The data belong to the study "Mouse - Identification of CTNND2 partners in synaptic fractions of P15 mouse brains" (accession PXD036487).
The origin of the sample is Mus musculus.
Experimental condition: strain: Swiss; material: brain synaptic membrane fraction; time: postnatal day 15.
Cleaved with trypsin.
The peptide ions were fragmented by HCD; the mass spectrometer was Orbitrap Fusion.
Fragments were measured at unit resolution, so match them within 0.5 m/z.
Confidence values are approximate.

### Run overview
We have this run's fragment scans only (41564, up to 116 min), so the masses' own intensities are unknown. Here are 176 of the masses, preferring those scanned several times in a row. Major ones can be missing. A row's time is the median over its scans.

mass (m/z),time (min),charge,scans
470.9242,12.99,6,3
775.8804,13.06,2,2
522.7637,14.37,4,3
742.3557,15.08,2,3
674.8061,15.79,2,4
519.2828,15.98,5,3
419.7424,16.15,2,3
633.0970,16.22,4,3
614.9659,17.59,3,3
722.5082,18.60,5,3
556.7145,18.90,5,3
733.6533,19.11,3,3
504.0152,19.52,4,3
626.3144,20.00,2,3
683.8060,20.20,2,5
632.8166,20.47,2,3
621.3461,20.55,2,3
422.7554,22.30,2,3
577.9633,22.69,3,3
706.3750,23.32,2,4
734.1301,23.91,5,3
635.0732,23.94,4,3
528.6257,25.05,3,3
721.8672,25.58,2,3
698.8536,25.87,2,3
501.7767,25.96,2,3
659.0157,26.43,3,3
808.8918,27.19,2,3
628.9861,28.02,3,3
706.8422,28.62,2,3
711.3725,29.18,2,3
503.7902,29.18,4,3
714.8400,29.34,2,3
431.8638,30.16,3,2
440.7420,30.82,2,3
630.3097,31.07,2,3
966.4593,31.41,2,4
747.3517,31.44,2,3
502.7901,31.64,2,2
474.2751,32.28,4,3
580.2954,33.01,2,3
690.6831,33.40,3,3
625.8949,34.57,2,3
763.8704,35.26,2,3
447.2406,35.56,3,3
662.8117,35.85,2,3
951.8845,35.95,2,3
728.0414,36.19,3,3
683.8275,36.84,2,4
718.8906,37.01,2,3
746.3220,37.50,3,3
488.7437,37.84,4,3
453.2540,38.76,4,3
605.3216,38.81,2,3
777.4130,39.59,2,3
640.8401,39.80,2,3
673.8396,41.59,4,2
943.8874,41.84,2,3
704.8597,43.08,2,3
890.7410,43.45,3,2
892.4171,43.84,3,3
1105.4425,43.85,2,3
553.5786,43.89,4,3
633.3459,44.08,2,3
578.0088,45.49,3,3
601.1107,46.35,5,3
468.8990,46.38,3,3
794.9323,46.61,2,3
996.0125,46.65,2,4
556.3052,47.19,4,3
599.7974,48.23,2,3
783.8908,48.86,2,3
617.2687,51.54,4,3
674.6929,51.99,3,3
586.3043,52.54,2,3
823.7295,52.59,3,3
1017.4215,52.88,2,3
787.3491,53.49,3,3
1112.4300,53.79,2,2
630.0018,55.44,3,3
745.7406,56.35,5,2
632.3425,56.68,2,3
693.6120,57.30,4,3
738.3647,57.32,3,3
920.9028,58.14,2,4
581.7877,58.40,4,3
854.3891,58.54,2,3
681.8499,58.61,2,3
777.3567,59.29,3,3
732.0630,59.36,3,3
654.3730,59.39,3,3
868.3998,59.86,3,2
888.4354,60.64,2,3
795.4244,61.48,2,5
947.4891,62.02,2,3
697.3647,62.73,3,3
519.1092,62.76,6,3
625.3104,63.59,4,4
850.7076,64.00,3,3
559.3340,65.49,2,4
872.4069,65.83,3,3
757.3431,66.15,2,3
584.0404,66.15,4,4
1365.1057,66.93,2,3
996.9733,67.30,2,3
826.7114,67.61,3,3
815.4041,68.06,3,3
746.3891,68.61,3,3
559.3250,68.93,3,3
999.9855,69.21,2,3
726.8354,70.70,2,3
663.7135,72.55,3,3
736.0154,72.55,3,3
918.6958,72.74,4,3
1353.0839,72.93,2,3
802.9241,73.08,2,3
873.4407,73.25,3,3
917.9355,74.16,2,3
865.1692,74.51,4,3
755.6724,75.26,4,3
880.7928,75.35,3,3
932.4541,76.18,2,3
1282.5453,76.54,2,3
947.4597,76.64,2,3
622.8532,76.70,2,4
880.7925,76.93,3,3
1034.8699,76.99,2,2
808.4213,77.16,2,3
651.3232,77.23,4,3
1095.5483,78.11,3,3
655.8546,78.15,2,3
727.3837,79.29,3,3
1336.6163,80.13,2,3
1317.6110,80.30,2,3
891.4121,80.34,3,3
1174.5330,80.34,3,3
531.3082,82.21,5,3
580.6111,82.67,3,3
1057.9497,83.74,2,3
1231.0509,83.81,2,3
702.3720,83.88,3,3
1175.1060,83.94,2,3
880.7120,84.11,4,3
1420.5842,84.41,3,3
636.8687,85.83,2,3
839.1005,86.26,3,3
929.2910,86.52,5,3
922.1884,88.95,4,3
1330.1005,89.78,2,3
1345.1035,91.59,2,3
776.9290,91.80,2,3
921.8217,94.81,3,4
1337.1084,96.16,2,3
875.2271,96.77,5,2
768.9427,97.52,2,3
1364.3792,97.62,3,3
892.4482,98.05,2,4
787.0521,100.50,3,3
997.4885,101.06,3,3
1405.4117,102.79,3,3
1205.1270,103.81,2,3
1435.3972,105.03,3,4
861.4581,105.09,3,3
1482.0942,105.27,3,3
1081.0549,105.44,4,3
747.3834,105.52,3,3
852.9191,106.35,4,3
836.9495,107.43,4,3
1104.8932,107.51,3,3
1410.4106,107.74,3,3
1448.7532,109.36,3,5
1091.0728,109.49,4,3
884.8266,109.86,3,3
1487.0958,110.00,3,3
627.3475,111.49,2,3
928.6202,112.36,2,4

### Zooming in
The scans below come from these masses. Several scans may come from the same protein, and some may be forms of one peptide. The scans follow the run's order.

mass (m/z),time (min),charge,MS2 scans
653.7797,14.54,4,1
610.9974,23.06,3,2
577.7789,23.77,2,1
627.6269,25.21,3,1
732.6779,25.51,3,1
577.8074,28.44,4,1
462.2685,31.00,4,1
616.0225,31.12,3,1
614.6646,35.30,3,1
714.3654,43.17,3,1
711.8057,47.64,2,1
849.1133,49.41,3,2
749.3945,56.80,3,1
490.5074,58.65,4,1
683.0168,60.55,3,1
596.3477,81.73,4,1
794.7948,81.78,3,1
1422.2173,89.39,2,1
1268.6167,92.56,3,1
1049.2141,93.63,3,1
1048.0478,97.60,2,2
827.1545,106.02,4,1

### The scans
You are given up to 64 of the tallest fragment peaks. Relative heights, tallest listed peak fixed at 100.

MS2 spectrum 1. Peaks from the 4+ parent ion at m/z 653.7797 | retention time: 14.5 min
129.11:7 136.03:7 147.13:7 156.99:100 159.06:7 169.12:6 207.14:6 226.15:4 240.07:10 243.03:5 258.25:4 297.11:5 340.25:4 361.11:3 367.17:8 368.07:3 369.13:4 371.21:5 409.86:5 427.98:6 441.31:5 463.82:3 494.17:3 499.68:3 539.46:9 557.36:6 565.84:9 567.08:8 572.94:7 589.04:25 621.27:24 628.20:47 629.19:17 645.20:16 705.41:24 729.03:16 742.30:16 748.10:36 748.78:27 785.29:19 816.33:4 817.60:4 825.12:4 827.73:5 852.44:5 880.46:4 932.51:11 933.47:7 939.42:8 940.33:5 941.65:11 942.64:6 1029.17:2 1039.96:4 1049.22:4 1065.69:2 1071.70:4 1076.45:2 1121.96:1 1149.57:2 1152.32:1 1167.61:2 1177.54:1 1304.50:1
Interpretation: (+42.01)-AEQGAGGDGHRGGDGATHSDPASDGYK, probability 0.99
Assignments:
748.10: y24+++
785.29: b9
645.20: b14-H2O++ or y13-NH3++
729.03: y23+++
367.17: y3
939.42: y9
129.11: y1-H2O
147.13: y1
136.03: imm(Y)
243.03: b2
852.44: y8
371.21: b3
940.33: y9 isotope
369.13: y7++
1076.45: y10
1177.54: y11

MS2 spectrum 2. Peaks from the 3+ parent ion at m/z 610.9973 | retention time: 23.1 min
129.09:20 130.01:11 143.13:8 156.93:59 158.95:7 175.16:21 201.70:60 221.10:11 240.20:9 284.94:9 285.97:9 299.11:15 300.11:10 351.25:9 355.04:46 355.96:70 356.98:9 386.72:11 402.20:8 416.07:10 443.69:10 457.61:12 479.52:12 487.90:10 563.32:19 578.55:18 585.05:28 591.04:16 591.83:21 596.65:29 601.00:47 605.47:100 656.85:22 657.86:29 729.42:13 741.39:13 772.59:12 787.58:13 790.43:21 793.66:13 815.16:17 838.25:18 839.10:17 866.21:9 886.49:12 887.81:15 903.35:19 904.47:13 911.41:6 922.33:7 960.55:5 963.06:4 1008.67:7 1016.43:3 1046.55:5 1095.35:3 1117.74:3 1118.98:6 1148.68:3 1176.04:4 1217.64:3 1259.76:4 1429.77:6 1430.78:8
Interpretation: RLSSSSATLLNSPDRAR, probability 0.99
Assignments:
201.70: y3++
156.93: y1-H2O
657.86: b13++
790.43: b8
175.16: y1
129.09: a1
903.35: b9
838.25: y16++
815.16: y7
904.47: b9 isotope
793.66: b15++
386.72: b8-H2O++
443.69: b9-NH3++ or b9-H2O++
351.25: y6++
402.20: y3
911.41: y8-NH3
1429.77: b14
1217.64: b12
1016.43: b10

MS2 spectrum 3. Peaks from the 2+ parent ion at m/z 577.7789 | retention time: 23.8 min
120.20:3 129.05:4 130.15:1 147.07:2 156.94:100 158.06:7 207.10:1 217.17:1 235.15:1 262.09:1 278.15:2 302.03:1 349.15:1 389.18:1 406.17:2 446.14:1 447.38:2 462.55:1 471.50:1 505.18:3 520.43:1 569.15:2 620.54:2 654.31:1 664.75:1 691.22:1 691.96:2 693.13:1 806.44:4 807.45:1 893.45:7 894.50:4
Interpretation: GGFSDADVKMK, probability 0.99
Assignments:
893.45: y8
806.44: y7
129.05: y1-H2O
894.50: y8 isotope
120.20: imm(F)
447.38: y8++
147.07: y1
278.15: y2
406.17: y3
807.45: y7 isotope

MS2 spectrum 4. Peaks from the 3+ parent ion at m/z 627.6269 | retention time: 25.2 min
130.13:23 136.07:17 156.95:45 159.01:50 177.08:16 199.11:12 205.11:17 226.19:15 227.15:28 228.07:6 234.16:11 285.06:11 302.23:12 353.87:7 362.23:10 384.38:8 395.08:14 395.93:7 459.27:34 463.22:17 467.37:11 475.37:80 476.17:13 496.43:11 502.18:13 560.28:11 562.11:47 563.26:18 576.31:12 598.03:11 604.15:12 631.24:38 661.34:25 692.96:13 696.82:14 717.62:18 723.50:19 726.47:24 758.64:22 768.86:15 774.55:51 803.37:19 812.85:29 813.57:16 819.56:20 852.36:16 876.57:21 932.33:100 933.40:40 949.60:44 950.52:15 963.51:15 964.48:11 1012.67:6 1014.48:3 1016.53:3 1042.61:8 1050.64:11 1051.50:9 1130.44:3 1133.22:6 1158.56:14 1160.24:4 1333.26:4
Interpretation: SREEEWDPEYTPKSK, probability 0.99
Assignments:
932.33: b7
475.37: y8++
159.01: imm(W)
949.60: y8
933.40: b7 isotope
631.24: b5
459.27: y4
227.15: b2-NH3
661.34: b10++
130.13: y1-NH3
819.56: y13++
723.50: y6
136.07: imm(Y)
852.36: y7
950.52: y8 isotope
226.19: b2-H2O
1158.56: b9
502.18: b4
234.16: y2
285.06: y7+++
560.28: y5
362.23: y3
1130.44: a9

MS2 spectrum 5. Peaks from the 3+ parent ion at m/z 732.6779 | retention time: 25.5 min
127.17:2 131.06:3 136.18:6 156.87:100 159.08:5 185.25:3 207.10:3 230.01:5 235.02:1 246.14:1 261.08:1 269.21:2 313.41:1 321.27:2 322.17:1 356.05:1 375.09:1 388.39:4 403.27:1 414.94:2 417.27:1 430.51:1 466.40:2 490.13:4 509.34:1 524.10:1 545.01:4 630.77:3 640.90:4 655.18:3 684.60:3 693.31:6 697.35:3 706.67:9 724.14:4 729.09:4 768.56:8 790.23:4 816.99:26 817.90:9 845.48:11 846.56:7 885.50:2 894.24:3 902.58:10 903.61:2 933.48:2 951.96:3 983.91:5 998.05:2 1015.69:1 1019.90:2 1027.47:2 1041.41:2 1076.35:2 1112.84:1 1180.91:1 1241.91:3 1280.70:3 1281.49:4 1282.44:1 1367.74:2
Interpretation: SAAYNGPPASPSHETGAFAHAR, probability 0.90
Assignments:
156.87: y1-H2O
816.99: y16++
845.48: y17++
902.58: y18++
768.56: y15++
136.18: imm(Y)
983.91: y19++
230.01: b3
159.08: b2
640.90: y12++
545.01: y16+++
490.13: b5-NH3
131.06: a2
684.60: y13++
655.18: y6-NH3
1280.70: y12

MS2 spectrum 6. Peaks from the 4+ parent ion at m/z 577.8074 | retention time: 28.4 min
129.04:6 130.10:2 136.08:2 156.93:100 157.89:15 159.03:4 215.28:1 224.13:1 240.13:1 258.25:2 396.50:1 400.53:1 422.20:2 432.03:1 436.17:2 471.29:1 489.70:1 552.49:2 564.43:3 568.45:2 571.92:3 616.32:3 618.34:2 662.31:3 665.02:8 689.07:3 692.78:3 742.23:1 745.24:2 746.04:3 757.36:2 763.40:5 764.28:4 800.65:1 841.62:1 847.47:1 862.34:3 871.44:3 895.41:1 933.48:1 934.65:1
Interpretation: HSQNGFIVPPQPEKSLIGMTK, probability 0.85 / other, probability 0.15
Assignments:
665.02: y12++
129.04: y1-H2O
616.32: y11++
871.44: b16-H2O++
662.31: y6
552.49: y10++

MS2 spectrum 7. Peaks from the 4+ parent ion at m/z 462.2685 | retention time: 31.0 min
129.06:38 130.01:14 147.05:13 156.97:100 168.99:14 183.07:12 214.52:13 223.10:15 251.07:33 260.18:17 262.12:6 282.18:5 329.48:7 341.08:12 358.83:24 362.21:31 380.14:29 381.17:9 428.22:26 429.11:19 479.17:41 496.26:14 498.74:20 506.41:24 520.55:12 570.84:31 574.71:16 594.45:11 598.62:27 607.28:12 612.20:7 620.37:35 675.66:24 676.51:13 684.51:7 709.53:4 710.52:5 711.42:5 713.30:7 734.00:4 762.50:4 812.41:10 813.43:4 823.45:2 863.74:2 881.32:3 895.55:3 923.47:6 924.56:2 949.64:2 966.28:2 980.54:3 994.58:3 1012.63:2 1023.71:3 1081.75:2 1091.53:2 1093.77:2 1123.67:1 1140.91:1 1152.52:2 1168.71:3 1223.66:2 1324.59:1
Interpretation: HLEVQVEVREAKPALK, probability 0.99
Assignments:
479.17: b4
129.06: y1-H2O
620.37: y11++
251.07: b2
362.21: b3-H2O
570.84: y10++
380.14: b3
428.22: y4
506.41: y9++
260.18: y2
223.10: a2
214.52: y4++
147.05: y1
607.28: b5
381.17: b3 isotope
684.51: y12++
734.00: y13++
994.58: y9-NH3
895.55: y8-NH3

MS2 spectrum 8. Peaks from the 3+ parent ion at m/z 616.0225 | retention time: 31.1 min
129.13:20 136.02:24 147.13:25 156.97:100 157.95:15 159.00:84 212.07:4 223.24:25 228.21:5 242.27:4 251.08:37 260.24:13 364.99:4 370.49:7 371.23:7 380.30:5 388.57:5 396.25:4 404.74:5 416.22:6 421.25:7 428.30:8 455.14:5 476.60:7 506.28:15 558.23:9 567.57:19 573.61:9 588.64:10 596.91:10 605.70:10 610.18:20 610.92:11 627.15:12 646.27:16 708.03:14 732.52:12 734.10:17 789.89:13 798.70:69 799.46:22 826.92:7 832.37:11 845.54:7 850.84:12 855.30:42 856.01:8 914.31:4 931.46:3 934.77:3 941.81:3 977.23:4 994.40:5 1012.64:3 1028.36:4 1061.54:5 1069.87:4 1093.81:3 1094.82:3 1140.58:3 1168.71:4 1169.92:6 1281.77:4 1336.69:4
Same neutral mass as scan 7, in a different charge state and at about the same time. Recurring here: that scan's b2, b3, y1, y2, y4 and y13++.
Interpretation: HLEVQVEVREAKPALK, probability 0.99
Assignments:
798.70: y14++
855.30: y15++
251.08: b2
147.13: y1
223.24: a2
129.13: y1-H2O
567.57: b15+++
734.10: y13++
646.27: b11++
506.28: y9++ or b13+++
260.24: y2
789.89: y14-NH3++ or y14-H2O++
850.84: b15++
627.15: y6
428.30: y4
380.30: b3
242.27: y2-H2O
1140.58: y10

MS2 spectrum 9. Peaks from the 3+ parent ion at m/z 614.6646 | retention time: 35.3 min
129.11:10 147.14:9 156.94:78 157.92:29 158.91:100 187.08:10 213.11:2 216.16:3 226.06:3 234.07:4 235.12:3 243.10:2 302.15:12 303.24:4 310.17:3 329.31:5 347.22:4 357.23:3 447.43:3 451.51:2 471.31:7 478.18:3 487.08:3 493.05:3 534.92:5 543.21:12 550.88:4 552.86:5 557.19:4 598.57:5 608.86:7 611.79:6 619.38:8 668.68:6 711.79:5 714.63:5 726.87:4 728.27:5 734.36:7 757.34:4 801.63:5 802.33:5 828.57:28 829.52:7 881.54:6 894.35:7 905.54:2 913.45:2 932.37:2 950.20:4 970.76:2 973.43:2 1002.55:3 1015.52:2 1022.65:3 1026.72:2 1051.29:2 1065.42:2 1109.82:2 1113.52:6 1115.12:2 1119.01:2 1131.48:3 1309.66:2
Interpretation: SVSTMNLSKHVDPVISK, probability 0.99
Assignments:
158.91: a2
828.57: y15++
543.21: y5 or b10++
129.11: y1-H2O
187.08: b2
147.14: y1
894.35: y8
734.36: y13++
611.79: y11++
802.33: b8-H2O
757.34: y7
347.22: y3
234.07: y2
216.16: y2-H2O
1022.65: y9

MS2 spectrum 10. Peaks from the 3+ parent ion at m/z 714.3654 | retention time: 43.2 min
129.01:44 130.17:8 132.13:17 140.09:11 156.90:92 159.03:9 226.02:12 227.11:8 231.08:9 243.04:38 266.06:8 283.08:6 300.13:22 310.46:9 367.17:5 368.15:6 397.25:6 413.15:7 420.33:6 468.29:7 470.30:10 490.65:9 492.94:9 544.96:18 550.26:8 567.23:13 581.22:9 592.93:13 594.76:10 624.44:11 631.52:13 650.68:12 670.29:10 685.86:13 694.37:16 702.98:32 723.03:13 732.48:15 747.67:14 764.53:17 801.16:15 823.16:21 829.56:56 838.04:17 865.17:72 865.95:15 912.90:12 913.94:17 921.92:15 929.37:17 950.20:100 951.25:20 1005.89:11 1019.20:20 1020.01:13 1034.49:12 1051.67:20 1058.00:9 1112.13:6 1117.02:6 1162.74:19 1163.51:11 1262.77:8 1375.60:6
Interpretation: NQGLAGPELVKDTGTDTTAPR, probability 0.90
Assignments:
950.20: y19++
156.90: y1-H2O
865.17: y17++
829.56: y16++
243.04: b2
300.13: b3
1162.74: y11
732.48: b15-H2O++
921.92: y18++
801.16: y15++
631.52: y12++
1034.49: y10
226.02: b2-NH3
490.65: b10++
413.15: b4
283.08: b3-NH3

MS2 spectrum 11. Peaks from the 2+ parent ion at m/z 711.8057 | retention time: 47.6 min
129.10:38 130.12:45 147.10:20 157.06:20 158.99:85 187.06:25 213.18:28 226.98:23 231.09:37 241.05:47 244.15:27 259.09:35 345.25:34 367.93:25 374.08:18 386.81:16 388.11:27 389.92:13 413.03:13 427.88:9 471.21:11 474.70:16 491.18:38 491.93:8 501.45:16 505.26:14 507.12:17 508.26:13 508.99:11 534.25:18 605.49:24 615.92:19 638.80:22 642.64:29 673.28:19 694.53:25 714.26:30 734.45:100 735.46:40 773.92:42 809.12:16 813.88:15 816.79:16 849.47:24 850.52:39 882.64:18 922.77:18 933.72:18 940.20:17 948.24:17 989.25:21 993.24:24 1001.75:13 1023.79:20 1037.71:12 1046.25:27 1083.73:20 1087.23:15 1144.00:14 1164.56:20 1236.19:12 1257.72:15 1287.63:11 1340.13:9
Interpretation: EEEWDPEYTPK, probability 0.99
Assignments:
734.45: y6
158.99: imm(W)
241.05: b2-H2O
130.12: y1-NH3
735.46: y6 isotope
129.10: y1-H2O
231.09: a2
259.09: b2
345.25: y3
388.11: b3
244.15: y2
367.93: y6++
849.47: y7
1164.56: y9
147.10: y1
508.26: y4

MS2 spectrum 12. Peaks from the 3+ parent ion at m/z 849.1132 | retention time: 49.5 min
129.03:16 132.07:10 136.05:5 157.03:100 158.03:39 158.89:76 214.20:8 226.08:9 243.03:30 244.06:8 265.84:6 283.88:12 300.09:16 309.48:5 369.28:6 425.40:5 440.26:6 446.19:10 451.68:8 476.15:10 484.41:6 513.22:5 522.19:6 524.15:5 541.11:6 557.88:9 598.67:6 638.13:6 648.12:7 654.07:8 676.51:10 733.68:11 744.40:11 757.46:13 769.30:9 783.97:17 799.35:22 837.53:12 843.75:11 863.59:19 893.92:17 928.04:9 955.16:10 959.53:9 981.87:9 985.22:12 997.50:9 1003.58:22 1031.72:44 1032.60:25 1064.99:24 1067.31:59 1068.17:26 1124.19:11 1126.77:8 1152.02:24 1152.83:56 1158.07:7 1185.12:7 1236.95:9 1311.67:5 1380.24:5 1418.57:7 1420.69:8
Relative to scan 10, the neutral mass is about 404.24 Da heavier. Recurring here: scan 10's b2 and b3. Shifted by that mass, divided by the ion's charge: that scan's y16++ to 1031.72 (y19++ here), y17++ to 1067.31 (y20++ here), y19++ to 1152.02 (y22++ here).
Interpretation: NQGLAGPELVKDTGTDTTAPRYLK, probability 0.90
Assignments:
1067.31: y20++
1031.72: y19++
243.03: b2
1152.02: y22++
799.35: b16++
783.97: y14++
129.03: y1-H2O
300.09: b3
676.51: y5
226.08: b2-NH3
1420.69: y13-H2O
484.41: b5
638.13: b7
541.11: b6
513.22: a6
524.15: b6-NH3
136.05: imm(Y)

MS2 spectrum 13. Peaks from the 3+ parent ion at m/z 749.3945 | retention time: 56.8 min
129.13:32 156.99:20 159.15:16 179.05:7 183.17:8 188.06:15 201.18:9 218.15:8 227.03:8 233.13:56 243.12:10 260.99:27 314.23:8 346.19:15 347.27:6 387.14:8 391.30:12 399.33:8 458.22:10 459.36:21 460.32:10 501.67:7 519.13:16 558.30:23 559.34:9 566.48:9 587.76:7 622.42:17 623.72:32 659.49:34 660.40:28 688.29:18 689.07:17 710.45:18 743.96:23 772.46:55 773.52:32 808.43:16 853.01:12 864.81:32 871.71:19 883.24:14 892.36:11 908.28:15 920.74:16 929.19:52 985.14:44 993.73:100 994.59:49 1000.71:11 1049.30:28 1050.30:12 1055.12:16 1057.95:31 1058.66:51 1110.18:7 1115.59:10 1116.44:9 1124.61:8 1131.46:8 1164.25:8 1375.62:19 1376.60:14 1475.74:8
Interpretation: MEEEIRQQSDEVLTVIKAK, probability 0.99
Assignments:
993.73: y17++
233.13: a2
772.46: y7
929.19: y16++
659.49: y6
773.52: y7 isotope
623.72: b10++
129.13: y1-H2O
864.81: y15++
1057.95: y18++
1049.30: y18-H2O++
260.99: b2
558.30: y5 or y10++
459.36: y4
1375.62: b11
871.71: y8
688.29: b11++
519.13: b4
808.43: y14++
346.19: y3
1376.60: b11 isotope
1000.71: y9
1115.59: y10
243.12: b2-H2O
566.48: b9++
1116.44: y10 isotope
201.18: y2-NH3
387.14: y7++
1131.46: b9
218.15: y2

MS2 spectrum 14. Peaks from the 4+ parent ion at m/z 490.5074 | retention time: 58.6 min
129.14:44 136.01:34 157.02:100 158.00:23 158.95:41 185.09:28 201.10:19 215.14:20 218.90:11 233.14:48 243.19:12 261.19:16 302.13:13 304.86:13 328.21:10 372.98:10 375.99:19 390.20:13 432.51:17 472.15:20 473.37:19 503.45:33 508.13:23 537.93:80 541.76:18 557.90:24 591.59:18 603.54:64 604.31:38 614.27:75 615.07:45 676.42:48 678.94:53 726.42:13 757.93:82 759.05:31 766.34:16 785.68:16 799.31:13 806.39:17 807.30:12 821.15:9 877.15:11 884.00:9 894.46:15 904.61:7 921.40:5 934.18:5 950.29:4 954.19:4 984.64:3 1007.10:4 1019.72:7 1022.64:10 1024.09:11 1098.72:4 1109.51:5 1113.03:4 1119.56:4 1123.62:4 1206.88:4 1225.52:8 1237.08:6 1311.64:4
Interpretation: FLSPYDLTQKGRYWGK, probability 0.99
Assignments:
757.93: y12++
537.93: y13+++
233.14: a2
676.42: y11++
129.14: y1-H2O
158.95: imm(W)
136.01: imm(Y)
806.39: y13++
261.19: b2
766.34: y6
785.68: b13++
894.46: y7
390.20: y3
304.86: b5++
243.19: b2-H2O
1022.64: y8
1123.62: y9

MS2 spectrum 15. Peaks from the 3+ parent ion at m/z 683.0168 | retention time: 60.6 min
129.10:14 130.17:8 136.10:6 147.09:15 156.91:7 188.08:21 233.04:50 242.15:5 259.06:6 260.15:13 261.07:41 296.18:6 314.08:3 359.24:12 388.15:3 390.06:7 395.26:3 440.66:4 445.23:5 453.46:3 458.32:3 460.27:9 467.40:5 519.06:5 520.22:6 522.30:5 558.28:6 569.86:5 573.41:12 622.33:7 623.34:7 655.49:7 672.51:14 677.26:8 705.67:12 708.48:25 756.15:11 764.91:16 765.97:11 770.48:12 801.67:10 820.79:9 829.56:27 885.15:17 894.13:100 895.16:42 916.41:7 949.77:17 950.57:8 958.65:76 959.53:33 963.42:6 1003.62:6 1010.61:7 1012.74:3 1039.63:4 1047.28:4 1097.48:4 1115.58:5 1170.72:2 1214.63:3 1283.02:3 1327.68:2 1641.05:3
Compared with scan 13, this peptide measures about 199.13 Da lighter. Recurring here: that scan's b2 and b4. Shifted by that mass: that scan's y3 to 147.09 (y1 here), y4 to 260.15 (y2 here), y6 to 460.27 (y4 here), y7 to 573.41 (y5 here), y8 to 672.51 (y6 here).
Interpretation: MEEEIRQQSDEVLTVIK, probability 0.99
Assignments:
894.13: y15++
958.65: y16++
233.04: a2
261.07: b2
829.56: y14++
708.48: y12++
885.15: y15-H2O++
949.77: y16-H2O++
764.91: y13++
147.09: y1
672.51: y6
129.10: y1-H2O
260.15: y2
359.24: y3
573.41: y5
770.48: b6-H2O
756.15: y13-H2O++
801.67: y7
820.79: y14-H2O++ or y14-NH3++
460.27: y4
390.06: b3
916.41: b7
655.49: y6-NH3
1003.62: y9
519.06: b4
242.15: y2-H2O

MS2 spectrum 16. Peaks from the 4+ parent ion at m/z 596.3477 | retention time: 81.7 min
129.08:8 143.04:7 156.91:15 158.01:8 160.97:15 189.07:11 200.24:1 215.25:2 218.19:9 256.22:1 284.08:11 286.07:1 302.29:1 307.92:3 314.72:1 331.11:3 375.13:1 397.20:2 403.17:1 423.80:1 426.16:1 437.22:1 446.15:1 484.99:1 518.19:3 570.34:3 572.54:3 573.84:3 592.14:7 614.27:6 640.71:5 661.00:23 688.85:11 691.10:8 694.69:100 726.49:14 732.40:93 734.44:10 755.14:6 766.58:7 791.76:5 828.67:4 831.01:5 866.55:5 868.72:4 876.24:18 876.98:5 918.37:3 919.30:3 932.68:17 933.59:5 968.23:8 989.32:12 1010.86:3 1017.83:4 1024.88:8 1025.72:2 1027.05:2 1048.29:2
Interpretation: STITSREVQTAVRLLLPGELAK, probability 0.99
Assignments:
694.69: y19+++
732.40: y20+++
661.00: y18+++
876.24: b16-H2O++
160.97: a2
284.08: b3-H2O
189.07: b2
218.19: y2
691.10: y13++
129.08: y1-H2O
755.14: y14++
614.27: y6
640.71: y12++
828.67: b15++
331.11: y3

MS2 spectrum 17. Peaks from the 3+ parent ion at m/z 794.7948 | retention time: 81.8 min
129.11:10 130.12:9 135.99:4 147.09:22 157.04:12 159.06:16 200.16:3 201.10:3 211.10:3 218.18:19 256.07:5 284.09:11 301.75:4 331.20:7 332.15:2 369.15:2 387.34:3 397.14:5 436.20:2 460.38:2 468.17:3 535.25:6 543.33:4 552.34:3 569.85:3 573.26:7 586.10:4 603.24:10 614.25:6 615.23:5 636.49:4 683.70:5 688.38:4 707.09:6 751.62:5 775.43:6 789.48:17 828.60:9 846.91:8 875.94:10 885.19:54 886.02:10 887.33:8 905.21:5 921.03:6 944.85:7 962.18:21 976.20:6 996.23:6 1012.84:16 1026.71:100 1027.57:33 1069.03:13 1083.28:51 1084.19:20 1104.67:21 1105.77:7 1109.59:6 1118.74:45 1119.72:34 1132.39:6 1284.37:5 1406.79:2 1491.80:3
Same neutral mass as scan 16, in a different charge state and at about the same time. Recurring here: that scan's b15++, y2, y3 and y6.
Interpretation: STITSREVQTAVRLLLPGELAK, probability 0.90
Assignments:
1026.71: b19++
885.19: b16++
1083.28: b20++
1118.74: b21++
147.09: y1
962.18: b18++
218.18: y2
284.09: b3-H2O
129.11: y1-H2O
875.94: b16-H2O++
828.60: b15++
331.20: y3
614.25: y6
775.43: b7
201.10: y2-NH3
552.34: b10++
200.16: y2-H2O
460.38: y4

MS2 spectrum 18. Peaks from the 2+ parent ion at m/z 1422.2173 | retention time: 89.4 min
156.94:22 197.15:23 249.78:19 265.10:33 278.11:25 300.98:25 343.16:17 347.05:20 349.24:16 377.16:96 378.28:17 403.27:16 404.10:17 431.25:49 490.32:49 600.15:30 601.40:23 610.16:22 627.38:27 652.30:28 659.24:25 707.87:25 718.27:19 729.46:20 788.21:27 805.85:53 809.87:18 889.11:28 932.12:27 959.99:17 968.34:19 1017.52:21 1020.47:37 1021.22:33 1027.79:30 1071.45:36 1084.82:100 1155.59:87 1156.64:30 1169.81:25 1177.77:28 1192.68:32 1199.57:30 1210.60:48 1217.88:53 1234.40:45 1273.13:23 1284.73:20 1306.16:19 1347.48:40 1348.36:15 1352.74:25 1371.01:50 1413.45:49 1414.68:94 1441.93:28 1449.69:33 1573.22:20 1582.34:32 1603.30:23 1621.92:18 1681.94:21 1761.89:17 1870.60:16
Interpretation: NYVLWEYGGYASEGVKQVAELGSPVK, probability 0.90
Assignments:
1084.82: y21++
377.16: b3
1155.59: y11
1413.45: precursor-H2O++
490.32: b4
1234.40: y23++
1020.47: y20++
1156.64: y11 isotope
600.15: y6
1027.79: y10
1177.77: y22++
788.21: b6-NH3
278.11: b2
659.24: b5-NH3
729.46: y7
968.34: b7
1761.89: y17
343.16: y3
378.28: b3 isotope
349.24: a3

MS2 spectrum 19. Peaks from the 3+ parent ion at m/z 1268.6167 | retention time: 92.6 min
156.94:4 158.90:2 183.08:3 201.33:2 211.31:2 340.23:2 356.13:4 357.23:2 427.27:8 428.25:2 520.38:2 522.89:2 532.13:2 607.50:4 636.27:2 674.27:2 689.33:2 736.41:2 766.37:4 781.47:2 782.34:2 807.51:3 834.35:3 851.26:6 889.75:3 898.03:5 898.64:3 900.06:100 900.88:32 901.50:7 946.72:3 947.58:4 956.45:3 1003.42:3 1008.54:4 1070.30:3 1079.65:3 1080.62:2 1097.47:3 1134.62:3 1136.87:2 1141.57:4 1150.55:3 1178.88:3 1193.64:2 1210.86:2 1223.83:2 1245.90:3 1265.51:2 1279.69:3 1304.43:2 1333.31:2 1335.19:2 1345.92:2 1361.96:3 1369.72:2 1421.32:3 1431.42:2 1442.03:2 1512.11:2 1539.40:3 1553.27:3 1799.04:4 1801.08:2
Interpretation: KQVAPLENGAAAEEEEEPIPPMSSYCLLAESPYIK, probability 0.98
Assignments:
900.06: y16++
427.27: b4
766.37: b7
356.13: b3
1008.54: b10
1799.04: y16
607.50: y5
1003.42: b19++
956.45: y17++
807.51: y7
898.64: b17++
1150.55: b12
1079.65: b11
1279.69: b13
428.25: b4 isotope
736.41: y6
1080.62: b11 isotope
520.38: y4

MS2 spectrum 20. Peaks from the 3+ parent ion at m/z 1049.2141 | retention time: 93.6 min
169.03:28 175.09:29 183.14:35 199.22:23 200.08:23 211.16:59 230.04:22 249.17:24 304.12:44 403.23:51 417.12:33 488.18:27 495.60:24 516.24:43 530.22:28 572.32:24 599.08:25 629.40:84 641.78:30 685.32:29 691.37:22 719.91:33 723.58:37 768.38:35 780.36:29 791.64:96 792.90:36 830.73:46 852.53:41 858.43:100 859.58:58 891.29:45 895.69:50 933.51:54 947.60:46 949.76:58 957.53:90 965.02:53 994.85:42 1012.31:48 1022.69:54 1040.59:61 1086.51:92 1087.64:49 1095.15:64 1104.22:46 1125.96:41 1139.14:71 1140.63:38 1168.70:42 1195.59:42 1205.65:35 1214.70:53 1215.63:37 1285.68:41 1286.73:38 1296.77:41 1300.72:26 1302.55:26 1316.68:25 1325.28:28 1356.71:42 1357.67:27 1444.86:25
Interpretation: LYASILQQKEQAADTEAAQEVTQLLVER, probability 0.99
Assignments:
858.43: y7
1086.51: y9
957.53: y8
629.40: y5
1095.15: b20++
859.58: y7 isotope
933.51: y25+++
1214.70: y10
403.23: y3
895.69: b16++
1087.64: y9 isotope
830.73: b15++
304.12: y2
516.24: y4
1356.71: y12
1195.59: b22++
1285.68: y11
1286.73: y11 isotope
1215.63: y10 isotope
780.36: b14++
175.09: y1
530.22: b5-H2O
1357.67: y12 isotope
1302.55: b11
1444.86: b13
249.17: a2

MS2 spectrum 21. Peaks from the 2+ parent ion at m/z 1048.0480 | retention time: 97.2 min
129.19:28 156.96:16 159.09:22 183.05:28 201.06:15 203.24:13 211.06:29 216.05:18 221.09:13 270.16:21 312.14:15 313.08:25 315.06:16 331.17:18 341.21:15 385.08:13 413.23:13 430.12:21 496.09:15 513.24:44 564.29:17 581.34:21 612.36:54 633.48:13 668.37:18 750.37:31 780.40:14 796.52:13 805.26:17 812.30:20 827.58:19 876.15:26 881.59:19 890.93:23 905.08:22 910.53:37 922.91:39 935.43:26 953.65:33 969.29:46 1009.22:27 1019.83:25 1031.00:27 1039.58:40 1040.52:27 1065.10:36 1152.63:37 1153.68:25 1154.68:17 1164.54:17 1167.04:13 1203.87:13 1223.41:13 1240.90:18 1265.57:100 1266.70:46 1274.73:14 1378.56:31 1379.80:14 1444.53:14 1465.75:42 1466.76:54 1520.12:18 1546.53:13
Interpretation: DSQVTVSIILENQSSSFLK, probability 0.99
Assignments:
1265.57: y11
612.36: b6-H2O
1266.70: y11 isotope
513.24: b5-H2O
1465.75: y13
910.53: y8
1152.63: y10
1378.56: y12
129.19: y1-H2O
1153.68: y10 isotope
313.08: b3-H2O
581.34: y5
430.12: b4
812.30: b8-H2O
331.17: b3
668.37: y6
564.29: y5-NH3
203.24: b2
633.48: y11++
413.23: b4-NH3
796.52: y7

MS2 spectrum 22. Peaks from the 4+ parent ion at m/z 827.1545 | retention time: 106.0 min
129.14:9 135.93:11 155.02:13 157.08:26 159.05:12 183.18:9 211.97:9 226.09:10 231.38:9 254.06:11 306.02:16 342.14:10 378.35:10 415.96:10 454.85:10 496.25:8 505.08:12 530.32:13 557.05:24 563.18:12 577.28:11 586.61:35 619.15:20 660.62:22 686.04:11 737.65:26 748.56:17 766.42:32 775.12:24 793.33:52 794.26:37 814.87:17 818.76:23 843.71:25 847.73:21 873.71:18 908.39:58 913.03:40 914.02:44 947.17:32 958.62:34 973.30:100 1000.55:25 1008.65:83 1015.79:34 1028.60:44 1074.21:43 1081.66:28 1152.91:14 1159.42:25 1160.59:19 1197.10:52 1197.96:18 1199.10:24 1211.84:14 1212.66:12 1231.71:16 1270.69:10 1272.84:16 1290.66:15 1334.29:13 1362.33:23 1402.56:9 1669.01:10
Interpretation: QARRLYVGNIPFGITEEAMMDFFNAQMR, probability 0.99
Assignments:
973.30: b17++
1008.65: b18++
908.39: b16++
793.33: b14++
1197.10: b21++
1028.60: y8
1074.21: b19++
586.61: b10++
958.62: b25+++
766.42: y6
157.08: y1-H2O
1159.42: y9
847.73: b22+++
619.15: y5
1160.59: y9 isotope
306.02: y2
1290.66: y10
505.08: y4
563.18: b15+++
135.93: imm(Y)
1669.01: b15-H2O
1270.69: b22++
183.18: b2-NH3

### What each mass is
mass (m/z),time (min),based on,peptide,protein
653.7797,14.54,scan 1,(+42.01)-AEQGAGGDGHRGGDGATHSDPASDGYK,Map7
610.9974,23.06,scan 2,RLSSSSATLLNSPDRAR,Map7
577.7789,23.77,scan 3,GGFSDADVKMK,Thrap3
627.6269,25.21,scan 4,SREEEWDPEYTPKSK,Thrap3
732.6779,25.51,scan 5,SAAYNGPPASPSHETGAFAHAR,Mark1
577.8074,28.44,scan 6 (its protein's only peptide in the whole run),HSQNGFIVPPQPEKSLIGMTK,Snx1 (rests on one peptide)
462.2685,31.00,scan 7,HLEVQVEVREAKPALK,Epb41l2
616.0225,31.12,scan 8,HLEVQVEVREAKPALK,Epb41l2
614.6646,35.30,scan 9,SVSTMNLSKHVDPVISK,Map7
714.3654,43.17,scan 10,NQGLAGPELVKDTGTDTTAPR,Map6
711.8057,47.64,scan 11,EEEWDPEYTPK,Thrap3 (or a close relative)
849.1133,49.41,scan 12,NQGLAGPELVKDTGTDTTAPRYLK,Map6
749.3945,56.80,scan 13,MEEEIRQQSDEVLTVIKAK,Spon1
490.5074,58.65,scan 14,FLSPYDLTQKGRYWGK,Mrpl16
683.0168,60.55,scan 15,MEEEIRQQSDEVLTVIK,Spon1
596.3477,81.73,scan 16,STITSREVQTAVRLLLPGELAK,H2bu2 (or a close relative)
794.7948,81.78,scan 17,STITSREVQTAVRLLLPGELAK,H2bu2 (or a close relative)
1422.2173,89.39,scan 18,NYVLWEYGGYASEGVKQVAELGSPVK,Spon1
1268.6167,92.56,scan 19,KQVAPLENGAAAEEEEEPIPPMSSYCLLAESPYIK,Ap3d1
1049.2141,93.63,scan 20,LYASILQQKEQAADTEAAQEVTQLLVER,Ap3d1
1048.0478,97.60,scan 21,DSQVTVSIILENQSSSFLK,Ap3d1
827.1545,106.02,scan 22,QARRLYVGNIPFGITEEAMMDFFNAQMR,U2af2

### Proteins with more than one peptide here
- Scans 1, 2 and 9: 3 peptides of Ensconsin (Map7, O88735). These scans cover residues 2-28 and 181-214 of its 730 residues.
- Scans 3, 4 and 11: 3 peptides of Thyroid hormone receptor-associated protein 3 (Thrap3, Q569Z6). These scans cover residues 376-386 and 860-874 of its 951 residues. 1 of the peptides could also come from a close relative.
- Scans 10 and 12: 2 peptides of Microtubule-associated protein 6 (Map6, Q7TSJ2). These scans cover residues 762-785 of its 906 residues.
- Scans 13, 15 and 18: 3 peptides of Spondin-1 (Spon1, Q8VCC9). These scans cover residues 242-286 of its 807 residues.
- Scans 19, 20 and 21: 3 peptides of AP-3 complex subunit delta-1 (Ap3d1, O54774). These scans cover residues 529-556, 944-978 and 990-1008 of its 1199 residues.